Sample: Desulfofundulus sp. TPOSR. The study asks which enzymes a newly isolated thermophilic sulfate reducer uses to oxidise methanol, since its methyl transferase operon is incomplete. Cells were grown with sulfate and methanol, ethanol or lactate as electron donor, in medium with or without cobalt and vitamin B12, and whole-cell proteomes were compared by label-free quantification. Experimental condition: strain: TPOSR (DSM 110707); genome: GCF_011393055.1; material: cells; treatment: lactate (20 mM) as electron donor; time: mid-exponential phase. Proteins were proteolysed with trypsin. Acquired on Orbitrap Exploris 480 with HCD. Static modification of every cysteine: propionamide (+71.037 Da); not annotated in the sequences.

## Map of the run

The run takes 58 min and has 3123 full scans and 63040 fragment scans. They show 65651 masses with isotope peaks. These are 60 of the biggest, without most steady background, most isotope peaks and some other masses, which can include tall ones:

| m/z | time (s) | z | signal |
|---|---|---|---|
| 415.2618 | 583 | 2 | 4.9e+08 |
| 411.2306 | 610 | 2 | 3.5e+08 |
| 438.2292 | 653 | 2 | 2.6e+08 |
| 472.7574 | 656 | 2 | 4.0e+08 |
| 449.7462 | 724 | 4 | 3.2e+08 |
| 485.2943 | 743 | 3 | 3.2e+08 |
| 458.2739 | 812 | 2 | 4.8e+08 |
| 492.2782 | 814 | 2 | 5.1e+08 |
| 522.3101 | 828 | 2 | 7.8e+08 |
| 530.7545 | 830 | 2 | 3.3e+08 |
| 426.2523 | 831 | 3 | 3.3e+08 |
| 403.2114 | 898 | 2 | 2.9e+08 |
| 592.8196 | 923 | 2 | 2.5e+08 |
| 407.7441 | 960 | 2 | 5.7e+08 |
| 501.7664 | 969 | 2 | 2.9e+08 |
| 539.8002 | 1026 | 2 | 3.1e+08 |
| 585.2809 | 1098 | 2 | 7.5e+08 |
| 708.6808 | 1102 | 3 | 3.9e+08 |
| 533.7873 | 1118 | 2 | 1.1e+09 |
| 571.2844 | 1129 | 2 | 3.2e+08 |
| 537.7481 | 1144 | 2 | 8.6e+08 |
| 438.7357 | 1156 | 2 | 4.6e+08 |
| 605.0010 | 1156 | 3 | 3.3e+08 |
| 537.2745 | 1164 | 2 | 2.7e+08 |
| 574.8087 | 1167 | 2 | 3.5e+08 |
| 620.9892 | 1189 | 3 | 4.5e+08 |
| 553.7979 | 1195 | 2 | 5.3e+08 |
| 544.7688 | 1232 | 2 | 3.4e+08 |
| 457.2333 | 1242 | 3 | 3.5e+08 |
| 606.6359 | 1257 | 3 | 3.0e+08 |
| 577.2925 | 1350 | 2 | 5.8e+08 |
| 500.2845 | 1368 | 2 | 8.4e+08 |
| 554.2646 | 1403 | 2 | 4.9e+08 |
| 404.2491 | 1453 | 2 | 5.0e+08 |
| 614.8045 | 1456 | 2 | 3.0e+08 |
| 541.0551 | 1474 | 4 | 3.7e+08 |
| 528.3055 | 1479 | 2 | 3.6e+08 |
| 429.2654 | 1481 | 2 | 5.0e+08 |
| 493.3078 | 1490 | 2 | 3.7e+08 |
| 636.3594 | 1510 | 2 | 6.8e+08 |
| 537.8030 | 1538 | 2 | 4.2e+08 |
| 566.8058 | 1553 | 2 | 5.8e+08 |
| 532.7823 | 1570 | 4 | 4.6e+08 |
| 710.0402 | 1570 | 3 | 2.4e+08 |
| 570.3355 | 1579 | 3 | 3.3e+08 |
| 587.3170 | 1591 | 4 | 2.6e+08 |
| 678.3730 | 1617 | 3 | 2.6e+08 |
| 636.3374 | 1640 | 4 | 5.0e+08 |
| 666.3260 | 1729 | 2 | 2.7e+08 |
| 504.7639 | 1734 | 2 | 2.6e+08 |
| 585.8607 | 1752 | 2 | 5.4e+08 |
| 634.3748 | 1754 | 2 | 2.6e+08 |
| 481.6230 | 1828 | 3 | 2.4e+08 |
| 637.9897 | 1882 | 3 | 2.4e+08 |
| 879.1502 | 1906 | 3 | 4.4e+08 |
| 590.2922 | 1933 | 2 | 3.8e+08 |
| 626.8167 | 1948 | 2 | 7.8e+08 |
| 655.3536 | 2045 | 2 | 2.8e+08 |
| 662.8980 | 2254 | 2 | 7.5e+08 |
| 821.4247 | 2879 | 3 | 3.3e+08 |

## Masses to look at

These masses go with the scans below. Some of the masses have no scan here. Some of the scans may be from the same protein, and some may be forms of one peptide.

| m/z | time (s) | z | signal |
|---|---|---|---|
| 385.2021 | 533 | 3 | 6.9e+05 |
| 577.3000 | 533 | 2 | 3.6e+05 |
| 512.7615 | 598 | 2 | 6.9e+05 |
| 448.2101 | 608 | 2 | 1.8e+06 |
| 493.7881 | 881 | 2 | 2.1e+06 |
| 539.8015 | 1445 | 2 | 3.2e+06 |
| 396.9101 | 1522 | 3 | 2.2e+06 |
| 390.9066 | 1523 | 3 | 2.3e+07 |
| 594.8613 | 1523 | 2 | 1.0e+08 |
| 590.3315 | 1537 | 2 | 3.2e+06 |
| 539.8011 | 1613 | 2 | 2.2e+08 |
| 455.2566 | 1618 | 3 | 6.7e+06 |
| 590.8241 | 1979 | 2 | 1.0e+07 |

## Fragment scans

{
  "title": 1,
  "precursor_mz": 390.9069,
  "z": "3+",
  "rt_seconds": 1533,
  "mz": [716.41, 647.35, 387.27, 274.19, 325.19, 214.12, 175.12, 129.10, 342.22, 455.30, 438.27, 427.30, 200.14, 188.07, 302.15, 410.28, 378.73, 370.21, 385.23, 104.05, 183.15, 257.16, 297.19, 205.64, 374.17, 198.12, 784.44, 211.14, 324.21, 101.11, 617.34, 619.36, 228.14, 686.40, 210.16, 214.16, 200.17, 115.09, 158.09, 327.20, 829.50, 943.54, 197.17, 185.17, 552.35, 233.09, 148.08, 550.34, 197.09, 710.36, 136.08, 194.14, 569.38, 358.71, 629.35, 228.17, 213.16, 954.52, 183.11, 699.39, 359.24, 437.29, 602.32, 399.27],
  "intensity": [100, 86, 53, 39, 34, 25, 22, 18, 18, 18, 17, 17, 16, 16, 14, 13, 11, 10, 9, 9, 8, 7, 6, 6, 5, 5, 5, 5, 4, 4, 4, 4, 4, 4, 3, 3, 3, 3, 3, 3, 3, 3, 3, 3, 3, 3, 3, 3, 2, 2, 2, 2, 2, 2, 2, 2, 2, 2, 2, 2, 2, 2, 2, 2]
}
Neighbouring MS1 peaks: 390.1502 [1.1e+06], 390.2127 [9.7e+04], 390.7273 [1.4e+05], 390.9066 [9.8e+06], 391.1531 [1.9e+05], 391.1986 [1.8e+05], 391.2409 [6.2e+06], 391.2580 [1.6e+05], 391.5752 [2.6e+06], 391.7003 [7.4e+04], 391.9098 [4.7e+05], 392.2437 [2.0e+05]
Explained peaks: 175.12 = y(1), 274.19 = y(2), 387.27 = y(3), 194.14 = y(3)++, 550.34 = y(4), 619.36 = y(5), 716.41 = y(6), 358.71 = y(6)++, 829.50 = y(7), 943.54 = y(8), 228.17 = b(2), 342.22 = b(3), 455.30 = b(4), 552.35 = b(5), 784.44 = b(7), 158.09 = y(1)-NH3, 257.16 = y(2)-NH3, 699.39 = y(6)-NH3, 210.16 = b(2)-H2O, 211.14 = b(2)-NH3, 324.21 = b(3)-H2O, 325.19 = b(3)-NH3, 437.29 = b(4)-H2O, 438.27 = b(4)-NH3, 101.11 = a(1), 200.17 = a(2), 427.30 = a(4), 385.23 = prec-NH3+++, 185.17 = internal LV-CO, 200.14 = internal NI-CO, 213.16 = internal LV, 214.12 = internal VN, 228.14 = internal NI, 233.09 = internal S(-18.01)Y, 327.20 = internal VNI, 136.08 = Y immonium
Possible sequences:
- KVNIPS(-18.01)YLVR 90%

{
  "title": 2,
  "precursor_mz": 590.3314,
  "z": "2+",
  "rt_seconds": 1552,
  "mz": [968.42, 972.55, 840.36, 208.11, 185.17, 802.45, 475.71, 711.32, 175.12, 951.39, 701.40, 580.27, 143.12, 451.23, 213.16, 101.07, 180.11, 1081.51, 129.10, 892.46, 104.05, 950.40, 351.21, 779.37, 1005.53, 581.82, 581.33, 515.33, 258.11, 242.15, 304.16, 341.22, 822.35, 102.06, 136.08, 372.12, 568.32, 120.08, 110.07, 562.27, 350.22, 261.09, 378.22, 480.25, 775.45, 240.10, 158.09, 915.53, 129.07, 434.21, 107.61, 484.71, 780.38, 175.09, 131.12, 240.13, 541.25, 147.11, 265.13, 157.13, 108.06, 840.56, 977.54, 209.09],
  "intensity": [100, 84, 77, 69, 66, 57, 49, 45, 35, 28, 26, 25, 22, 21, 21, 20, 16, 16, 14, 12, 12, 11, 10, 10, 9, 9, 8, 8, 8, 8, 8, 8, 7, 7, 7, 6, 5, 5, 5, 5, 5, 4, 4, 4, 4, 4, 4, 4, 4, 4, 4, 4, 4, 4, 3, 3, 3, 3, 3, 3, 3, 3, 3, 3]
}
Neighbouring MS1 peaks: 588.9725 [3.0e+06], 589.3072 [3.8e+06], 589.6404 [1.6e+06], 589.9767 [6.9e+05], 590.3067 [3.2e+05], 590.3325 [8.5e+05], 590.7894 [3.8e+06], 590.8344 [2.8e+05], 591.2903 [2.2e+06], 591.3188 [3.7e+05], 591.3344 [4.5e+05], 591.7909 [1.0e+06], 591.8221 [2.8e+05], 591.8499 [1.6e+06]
Explained peaks: none
Possible sequences: not identified

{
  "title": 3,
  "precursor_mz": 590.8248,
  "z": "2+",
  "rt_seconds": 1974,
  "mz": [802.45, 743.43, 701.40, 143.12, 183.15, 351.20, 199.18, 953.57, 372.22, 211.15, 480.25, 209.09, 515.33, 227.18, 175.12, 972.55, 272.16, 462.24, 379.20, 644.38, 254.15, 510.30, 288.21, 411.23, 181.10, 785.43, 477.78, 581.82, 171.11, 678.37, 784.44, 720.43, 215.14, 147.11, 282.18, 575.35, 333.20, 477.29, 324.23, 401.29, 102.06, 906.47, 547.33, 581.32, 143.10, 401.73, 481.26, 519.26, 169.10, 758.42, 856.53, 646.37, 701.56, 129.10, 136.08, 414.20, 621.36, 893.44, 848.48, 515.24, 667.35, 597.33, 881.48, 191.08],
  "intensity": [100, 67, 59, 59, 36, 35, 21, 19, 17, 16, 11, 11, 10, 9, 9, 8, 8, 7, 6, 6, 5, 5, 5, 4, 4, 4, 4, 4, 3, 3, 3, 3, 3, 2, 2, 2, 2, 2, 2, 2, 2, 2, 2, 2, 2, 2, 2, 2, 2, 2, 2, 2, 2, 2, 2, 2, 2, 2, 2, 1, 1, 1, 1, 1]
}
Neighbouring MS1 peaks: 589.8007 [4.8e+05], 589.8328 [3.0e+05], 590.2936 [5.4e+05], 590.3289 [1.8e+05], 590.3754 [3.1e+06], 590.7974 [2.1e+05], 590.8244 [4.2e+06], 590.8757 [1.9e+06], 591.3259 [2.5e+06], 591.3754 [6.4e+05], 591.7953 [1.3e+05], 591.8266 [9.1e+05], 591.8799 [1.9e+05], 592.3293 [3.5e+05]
Explained peaks: 175.12 = y(1), 288.21 = y(2), 401.29 = y(3), 515.33 = y(4), 644.38 = y(5), 701.40 = y(6), 351.20 = y(6)++, 802.45 = y(7), 401.73 = y(7)++, 972.55 = y(9), 209.09 = b(2), 379.20 = b(4), 480.25 = b(5), 893.44 = b(9), 784.44 = y(7)-H2O, 785.43 = y(7)-NH3, 477.78 = y(9)-H2O++, 191.08 = b(2)-H2O, 462.24 = b(5)-H2O, 519.26 = b(6)-H2O, 181.10 = a(2), 581.82 = prec-H2O++, 143.12 = internal GI-CO, 171.11 = internal GI, 215.14 = internal IT, 254.15 = internal GIT-H2O, 272.16 = internal GIT, 414.20 = internal GENL, 102.06 = E immonium
Possible sequences:
- (-17.03)-QPGITGENLLR 99%
Probable co-eluting peptide: ILPIPAIEVSK/2 at m/z 590.37, with 147.11 = y(1), 227.18 = b(2), 324.23 = b(3), 575.35 = y(5), 743.43 = y(7), 953.57 = y(9)

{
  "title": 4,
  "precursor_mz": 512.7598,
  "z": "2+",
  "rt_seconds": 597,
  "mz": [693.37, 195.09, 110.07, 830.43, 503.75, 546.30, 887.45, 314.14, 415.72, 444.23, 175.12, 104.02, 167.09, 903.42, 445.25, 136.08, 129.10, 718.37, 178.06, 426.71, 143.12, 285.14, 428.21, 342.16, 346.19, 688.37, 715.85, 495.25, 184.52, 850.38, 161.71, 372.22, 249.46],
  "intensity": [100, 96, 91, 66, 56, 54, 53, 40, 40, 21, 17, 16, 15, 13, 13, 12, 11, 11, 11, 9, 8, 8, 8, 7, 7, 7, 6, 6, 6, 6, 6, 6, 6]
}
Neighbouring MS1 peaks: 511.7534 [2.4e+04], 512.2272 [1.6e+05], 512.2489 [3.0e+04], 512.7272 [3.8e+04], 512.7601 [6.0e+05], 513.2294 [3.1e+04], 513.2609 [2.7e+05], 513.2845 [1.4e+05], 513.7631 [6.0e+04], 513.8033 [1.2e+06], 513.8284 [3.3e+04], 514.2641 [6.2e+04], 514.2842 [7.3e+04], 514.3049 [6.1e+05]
Explained peaks: 175.12 = y(1), 346.19 = y(3), 445.25 = y(4), 546.30 = y(5), 693.37 = y(6), 830.43 = y(7), 415.72 = y(7)++, 887.45 = y(8), 444.23 = y(8)++, 195.09 = b(2), 314.14 = b(3)-H2O, 167.09 = a(2), 503.75 = prec-H2O++, 285.14 = internal HF, 342.16 = internal GHF, 110.07 = H immonium
Possible sequences:
- HGHFTVNGR 99%

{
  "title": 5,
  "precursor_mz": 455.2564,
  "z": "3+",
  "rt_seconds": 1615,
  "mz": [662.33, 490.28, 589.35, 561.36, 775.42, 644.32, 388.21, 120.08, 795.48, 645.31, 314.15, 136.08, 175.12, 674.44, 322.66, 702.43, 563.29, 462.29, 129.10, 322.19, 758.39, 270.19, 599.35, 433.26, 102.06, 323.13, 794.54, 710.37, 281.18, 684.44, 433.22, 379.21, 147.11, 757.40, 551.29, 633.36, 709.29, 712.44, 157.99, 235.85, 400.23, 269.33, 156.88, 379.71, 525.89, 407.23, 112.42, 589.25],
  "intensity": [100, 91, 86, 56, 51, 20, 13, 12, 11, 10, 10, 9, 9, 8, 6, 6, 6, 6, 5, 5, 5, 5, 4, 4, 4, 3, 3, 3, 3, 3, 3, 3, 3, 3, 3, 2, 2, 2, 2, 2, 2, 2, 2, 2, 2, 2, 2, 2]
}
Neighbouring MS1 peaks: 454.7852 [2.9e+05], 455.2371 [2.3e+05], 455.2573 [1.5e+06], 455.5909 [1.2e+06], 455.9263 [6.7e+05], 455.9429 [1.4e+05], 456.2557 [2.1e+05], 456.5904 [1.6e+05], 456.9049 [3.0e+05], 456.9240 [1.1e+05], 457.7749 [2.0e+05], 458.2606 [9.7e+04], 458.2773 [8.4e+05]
Explained peaks: 175.12 = y(1), 322.19 = y(2), 551.29 = y(4), 662.33 = y(5), 775.42 = y(6), 388.21 = y(6)++, 270.19 = b(2), 433.26 = b(3), 490.28 = b(4), 589.35 = b(5), 702.43 = b(6), 407.23 = b(7)++, 433.22 = y(3)-NH3, 644.32 = y(5)-H2O, 645.31 = y(5)-NH3, 322.66 = y(5)-H2O++, 757.40 = y(6)-H2O, 758.39 = y(6)-NH3, 379.21 = y(6)-H2O++, 462.29 = a(4), 561.36 = a(5), 674.44 = a(6), 120.08 = F immonium, 136.08 = Y immonium
Possible sequences:
- RIYGVLE(-18.01)TQFR 75%
- RIYGVLET(-18.01)QFR 15%
The peaks do not settle the modification site.

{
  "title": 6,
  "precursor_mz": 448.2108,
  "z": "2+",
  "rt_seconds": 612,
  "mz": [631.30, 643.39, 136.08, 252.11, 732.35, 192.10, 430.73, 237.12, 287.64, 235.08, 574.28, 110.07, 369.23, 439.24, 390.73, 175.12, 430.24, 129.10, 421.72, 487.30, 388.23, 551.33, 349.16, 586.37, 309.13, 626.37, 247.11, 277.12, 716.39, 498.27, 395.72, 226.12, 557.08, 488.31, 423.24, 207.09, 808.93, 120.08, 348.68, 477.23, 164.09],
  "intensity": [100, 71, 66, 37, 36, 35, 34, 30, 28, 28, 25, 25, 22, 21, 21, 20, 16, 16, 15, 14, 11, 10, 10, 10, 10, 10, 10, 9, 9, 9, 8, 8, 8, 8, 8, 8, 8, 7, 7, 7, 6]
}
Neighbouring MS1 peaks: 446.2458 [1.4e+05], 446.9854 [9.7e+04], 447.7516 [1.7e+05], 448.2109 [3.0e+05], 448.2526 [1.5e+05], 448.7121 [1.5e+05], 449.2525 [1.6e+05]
Explained peaks: 175.12 = y(1), 477.23 = y(3), 574.28 = y(4), 287.64 = y(4)++, 631.30 = y(5), 732.35 = y(6), 247.11 = b(2)-H2O, 237.12 = a(2), 136.08 = Y immonium
Possible sequences:
- YTGPQCR 99%

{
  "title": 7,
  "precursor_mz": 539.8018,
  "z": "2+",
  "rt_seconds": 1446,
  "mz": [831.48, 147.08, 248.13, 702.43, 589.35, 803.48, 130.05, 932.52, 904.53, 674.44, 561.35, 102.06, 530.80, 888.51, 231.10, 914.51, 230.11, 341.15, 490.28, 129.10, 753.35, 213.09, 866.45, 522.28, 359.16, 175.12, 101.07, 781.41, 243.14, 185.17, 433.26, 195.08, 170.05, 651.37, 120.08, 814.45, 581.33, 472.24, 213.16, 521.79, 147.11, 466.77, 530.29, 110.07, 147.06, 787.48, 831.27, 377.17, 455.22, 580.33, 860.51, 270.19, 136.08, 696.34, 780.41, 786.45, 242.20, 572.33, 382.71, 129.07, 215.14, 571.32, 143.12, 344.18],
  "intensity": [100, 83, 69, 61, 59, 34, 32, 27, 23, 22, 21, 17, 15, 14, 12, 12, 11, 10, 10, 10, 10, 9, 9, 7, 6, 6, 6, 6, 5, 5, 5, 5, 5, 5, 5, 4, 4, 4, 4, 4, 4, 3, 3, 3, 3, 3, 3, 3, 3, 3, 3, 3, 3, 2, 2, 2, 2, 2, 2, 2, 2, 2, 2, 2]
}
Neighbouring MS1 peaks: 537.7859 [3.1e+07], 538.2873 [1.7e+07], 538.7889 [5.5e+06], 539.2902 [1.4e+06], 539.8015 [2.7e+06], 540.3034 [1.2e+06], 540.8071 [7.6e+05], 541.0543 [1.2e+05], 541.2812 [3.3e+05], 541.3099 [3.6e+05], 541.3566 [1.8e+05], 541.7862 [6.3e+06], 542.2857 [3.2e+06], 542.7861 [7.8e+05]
Explained peaks: 147.08 = y(1), 248.13 = y(2), 377.17 = y(3), 270.19 = b(2), 433.26 = b(3), 490.28 = b(4), 589.35 = b(5), 702.43 = b(6), 831.48 = b(7), 932.52 = b(8), 466.77 = b(8)++, 129.07 = y(1)-H2O, 130.05 = y(1)-NH3, 230.11 = y(2)-H2O, 231.10 = y(2)-NH3, 359.16 = y(3)-H2O, 472.24 = y(4)-H2O, 571.32 = y(5)-H2O, 814.45 = b(7)-NH3, 914.51 = b(8)-H2O, 242.20 = a(2), 561.35 = a(5), 674.44 = a(6), 803.48 = a(7), 904.53 = a(8), 530.80 = prec-H2O++, 185.17 = internal VL-CO, 213.16 = internal VL, 215.14 = internal LE-CO, 243.14 = internal LE, 344.18 = internal LET, 101.07 = Q immonium, 102.06 = E immonium, 136.08 = Y immonium
Possible sequences:
- RIYGVLETQ 99%

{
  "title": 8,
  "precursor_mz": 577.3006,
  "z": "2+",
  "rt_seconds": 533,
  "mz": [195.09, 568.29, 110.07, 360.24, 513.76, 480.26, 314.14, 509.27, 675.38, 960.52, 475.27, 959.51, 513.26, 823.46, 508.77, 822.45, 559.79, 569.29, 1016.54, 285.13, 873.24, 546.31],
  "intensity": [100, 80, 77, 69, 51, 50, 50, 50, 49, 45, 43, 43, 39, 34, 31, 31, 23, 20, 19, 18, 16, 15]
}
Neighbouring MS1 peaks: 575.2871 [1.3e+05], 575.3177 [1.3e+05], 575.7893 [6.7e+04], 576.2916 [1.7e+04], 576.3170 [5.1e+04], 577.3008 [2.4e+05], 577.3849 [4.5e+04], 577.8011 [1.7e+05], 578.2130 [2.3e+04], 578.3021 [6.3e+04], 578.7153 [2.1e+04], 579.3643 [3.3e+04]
Against scan 4, the neutral mass is about 129.08 Da heavier. Recurring here: scan 4's b(2). Moved by the same mass, divided by the ion's charge: scan 4's y(3) to 475.27 (y(4) here), y(5) to 675.38 (y(6) here), y(6) to 822.45 (y(7) here), y(7) to 959.51 (y(8) here), y(7)++ to 480.26 (y(8)++ here).
Explained peaks: 360.24 = y(3), 475.27 = y(4), 675.38 = y(6), 822.45 = y(7), 959.51 = y(8), 480.26 = y(8)++, 1016.54 = y(9), 508.77 = y(9)++, 195.09 = b(2), 314.14 = b(3)-H2O, 568.29 = prec-H2O++, 285.13 = internal HF, 110.07 = H immonium
Possible sequences:
- HGHFTVN(+0.98)GRK 98%

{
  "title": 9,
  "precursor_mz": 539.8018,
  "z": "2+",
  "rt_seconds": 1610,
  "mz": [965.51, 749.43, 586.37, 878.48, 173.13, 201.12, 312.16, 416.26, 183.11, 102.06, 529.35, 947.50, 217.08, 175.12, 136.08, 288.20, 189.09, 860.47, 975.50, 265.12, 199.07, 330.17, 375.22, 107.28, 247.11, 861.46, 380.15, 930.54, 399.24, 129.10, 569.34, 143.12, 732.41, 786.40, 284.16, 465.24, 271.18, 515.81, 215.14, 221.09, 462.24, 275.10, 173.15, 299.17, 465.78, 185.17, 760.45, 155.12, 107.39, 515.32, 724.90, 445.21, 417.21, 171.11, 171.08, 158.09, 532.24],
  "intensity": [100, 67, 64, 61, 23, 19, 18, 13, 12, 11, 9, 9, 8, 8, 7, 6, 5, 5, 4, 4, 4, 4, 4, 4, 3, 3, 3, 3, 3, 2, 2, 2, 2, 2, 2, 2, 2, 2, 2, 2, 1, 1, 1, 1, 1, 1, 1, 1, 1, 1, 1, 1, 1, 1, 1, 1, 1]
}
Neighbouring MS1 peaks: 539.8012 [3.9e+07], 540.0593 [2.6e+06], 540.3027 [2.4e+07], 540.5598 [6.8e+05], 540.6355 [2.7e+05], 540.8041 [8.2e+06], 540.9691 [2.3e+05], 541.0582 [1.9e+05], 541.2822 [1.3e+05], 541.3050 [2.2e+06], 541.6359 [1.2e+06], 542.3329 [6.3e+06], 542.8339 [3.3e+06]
Explained peaks: 175.12 = y(1), 288.20 = y(2), 416.26 = y(3), 529.35 = y(4), 586.37 = y(5), 749.43 = y(6), 375.22 = y(6)++, 878.48 = y(7), 965.51 = y(8), 201.12 = b(2), 330.17 = b(3), 158.09 = y(1)-NH3, 271.18 = y(2)-NH3, 399.24 = y(3)-NH3, 569.34 = y(5)-NH3, 732.41 = y(6)-NH3, 860.47 = y(7)-H2O, 947.50 = y(8)-H2O, 183.11 = b(2)-H2O, 312.16 = b(3)-H2O, 532.24 = b(5)-H2O, 173.13 = a(2), 143.12 = internal GL-CO, 171.11 = internal GL, 189.09 = internal SE-CO, 199.07 = internal SE-H2O, 217.08 = internal SE, 221.09 = internal YG, 299.17 = internal GLQ, 380.15 = internal SEY, 462.24 = internal YGLQ, 102.06 = E immonium, 136.08 = Y immonium
Possible sequences:
- ISEYGLQLR 99%

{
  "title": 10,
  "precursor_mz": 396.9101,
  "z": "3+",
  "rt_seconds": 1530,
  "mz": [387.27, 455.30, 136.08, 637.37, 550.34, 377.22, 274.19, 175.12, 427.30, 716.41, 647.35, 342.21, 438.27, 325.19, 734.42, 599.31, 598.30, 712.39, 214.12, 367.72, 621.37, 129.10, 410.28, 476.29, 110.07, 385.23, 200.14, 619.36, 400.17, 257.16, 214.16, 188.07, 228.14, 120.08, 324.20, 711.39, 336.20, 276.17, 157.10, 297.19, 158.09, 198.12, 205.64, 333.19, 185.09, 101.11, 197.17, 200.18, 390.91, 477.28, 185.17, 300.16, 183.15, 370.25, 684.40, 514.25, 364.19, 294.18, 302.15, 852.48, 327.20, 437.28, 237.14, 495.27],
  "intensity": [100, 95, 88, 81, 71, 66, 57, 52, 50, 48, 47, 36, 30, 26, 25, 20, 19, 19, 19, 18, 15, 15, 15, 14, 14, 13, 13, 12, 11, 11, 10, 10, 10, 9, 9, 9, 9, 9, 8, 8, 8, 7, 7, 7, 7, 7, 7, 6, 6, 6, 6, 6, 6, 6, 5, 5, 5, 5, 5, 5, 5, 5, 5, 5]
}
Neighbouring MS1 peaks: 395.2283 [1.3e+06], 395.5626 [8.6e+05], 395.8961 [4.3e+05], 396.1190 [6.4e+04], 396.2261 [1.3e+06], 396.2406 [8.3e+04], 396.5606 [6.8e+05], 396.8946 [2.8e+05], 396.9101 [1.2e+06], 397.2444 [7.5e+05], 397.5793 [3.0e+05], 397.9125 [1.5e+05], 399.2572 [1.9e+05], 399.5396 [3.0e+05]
Against scan 1, the neutral mass is about 18.01 Da heavier. The peaks in common include that scan's b(3), b(4), y(1), y(2), y(3) and y(4). Moved by the same mass, divided by the ion's charge: that scan's y(5) to 637.37, y(6) to 734.42, y(6)++ to 367.72.
Explained peaks: 175.12 = y(1), 274.19 = y(2), 387.27 = y(3), 550.34 = y(4), 637.37 = y(5), 734.42 = y(6), 367.72 = y(6)++, 342.21 = b(3), 455.30 = b(4), 158.09 = y(1)-NH3, 257.16 = y(2)-NH3, 619.36 = y(5)-H2O, 716.41 = y(6)-H2O, 324.20 = b(3)-H2O, 325.19 = b(3)-NH3, 437.28 = b(4)-H2O, 438.27 = b(4)-NH3, 621.37 = b(6)-H2O, 101.11 = a(1), 200.18 = a(2), 427.30 = a(4), 390.91 = prec-H2O+++, 157.10 = internal PS-CO, 185.09 = internal PS, 200.14 = internal NI-CO, 214.12 = internal VN, 228.14 = internal NI, 327.20 = internal VNI, 136.08 = Y immonium
Possible sequences:
- KVNIPSYLVR 99%
Probable co-eluting peptide: VVHFDLVTTR/3 at m/z 396.23, with 276.17 = y(2), 336.20 = b(3), 377.22 = y(3), 476.29 = y(4), 598.30 = b(5), 711.39 = b(6)

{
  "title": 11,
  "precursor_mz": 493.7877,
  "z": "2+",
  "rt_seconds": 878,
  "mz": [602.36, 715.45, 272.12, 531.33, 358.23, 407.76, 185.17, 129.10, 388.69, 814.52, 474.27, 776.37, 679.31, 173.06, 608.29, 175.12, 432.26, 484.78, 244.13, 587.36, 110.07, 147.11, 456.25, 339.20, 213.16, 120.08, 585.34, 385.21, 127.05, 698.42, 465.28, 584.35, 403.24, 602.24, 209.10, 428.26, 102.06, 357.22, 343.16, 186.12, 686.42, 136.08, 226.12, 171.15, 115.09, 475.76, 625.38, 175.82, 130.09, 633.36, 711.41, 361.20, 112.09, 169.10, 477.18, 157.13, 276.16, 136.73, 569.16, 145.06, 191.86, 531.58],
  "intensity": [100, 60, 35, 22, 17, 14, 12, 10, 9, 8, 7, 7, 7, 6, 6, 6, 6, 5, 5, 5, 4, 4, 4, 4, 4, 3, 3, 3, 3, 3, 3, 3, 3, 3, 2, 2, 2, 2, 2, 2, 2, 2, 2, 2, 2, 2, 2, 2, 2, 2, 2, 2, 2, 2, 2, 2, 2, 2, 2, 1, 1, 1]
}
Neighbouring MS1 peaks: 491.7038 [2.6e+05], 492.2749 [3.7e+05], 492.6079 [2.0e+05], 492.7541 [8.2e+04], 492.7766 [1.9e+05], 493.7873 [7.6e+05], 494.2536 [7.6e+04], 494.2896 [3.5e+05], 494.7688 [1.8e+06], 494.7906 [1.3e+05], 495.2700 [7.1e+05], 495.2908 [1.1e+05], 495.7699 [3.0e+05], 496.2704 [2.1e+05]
Explained peaks: 147.11 = y(1), 276.16 = y(2), 432.26 = y(3), 531.33 = y(4), 602.36 = y(5), 715.45 = y(6), 358.23 = y(6)++, 814.52 = y(7), 407.76 = y(7)++, 465.28 = y(8)++, 173.06 = b(2), 272.12 = b(3), 385.21 = b(4), 456.25 = b(5), 711.41 = b(7), 129.10 = y(1)-H2O, 130.09 = y(1)-NH3, 584.35 = y(5)-H2O, 585.34 = y(5)-NH3, 698.42 = y(6)-NH3, 145.06 = a(2), 244.13 = a(3), 357.22 = a(4), 428.26 = a(5), 484.78 = prec-H2O++, 185.17 = internal VI-CO, 213.16 = internal VI, 102.06 = E immonium, 112.09 = R-NH3 immonium
Possible sequences:
- GDVIAVREK 99%

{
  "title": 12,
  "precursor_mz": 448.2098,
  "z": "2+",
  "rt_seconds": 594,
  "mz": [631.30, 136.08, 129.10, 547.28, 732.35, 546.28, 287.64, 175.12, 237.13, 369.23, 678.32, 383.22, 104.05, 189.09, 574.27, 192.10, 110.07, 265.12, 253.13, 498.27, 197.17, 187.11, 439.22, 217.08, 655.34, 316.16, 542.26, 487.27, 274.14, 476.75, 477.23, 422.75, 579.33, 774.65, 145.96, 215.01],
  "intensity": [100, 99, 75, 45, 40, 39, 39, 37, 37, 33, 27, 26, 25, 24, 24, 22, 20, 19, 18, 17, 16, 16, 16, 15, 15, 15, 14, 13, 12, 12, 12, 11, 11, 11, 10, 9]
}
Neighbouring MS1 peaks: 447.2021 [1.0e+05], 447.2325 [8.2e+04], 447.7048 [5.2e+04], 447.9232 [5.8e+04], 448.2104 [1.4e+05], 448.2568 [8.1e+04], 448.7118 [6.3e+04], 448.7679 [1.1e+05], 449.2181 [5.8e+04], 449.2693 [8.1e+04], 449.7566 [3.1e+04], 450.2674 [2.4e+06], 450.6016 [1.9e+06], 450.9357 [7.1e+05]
The same precursor as scan 6 and at about the same time. Recurring here: that scan's y(1), y(3), y(4), y(4)++, y(5) and y(6).
Explained peaks: 175.12 = y(1), 477.23 = y(3), 574.27 = y(4), 287.64 = y(4)++, 631.30 = y(5), 316.16 = y(5)++, 732.35 = y(6), 265.12 = b(2), 237.13 = a(2), 136.08 = Y immonium
Possible sequences:
- YTGPQCR 98%

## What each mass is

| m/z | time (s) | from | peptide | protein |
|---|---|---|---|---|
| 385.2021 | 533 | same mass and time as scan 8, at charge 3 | HGHFTVN(+0.98)GRK | rpsD |
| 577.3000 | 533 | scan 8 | HGHFTVN(+0.98)GRK | rpsD |
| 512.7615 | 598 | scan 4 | HGHFTVNGR | rpsD |
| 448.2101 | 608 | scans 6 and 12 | YTGPQCR | rpsD |
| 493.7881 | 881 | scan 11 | GDVIAVREK | rpsD |
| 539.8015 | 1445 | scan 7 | RIYGVLETQ | rpsD |
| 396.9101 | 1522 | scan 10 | KVNIPSYLVR | rpsD |
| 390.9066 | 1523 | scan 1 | KVNIPS(-18.01)YLVR | rpsD |
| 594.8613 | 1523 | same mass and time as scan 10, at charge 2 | KVNIPSYLVR | rpsD |
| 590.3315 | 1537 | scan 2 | unknown | - |
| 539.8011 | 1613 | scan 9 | ISEYGLQLR | rpsD |
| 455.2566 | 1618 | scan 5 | RIYGVLE(-18.01)TQFR (site uncertain) | rpsD |
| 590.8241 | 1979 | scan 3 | (-17.03)-QPGITGENLLR | rpsD |

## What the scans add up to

- Scans 1, 3, 4, 5, 6, 7, 8, 9, 10, 11 and 12: 9 peptides of Small ribosomal subunit protein uS4 (rpsD, A0A1M6GAD1, Desulfofundulus thermosubterraneus). These scans cover residues 4-10, 50-58, 65-75, 84-94, 122-140 and 142-150 of its 208 residues.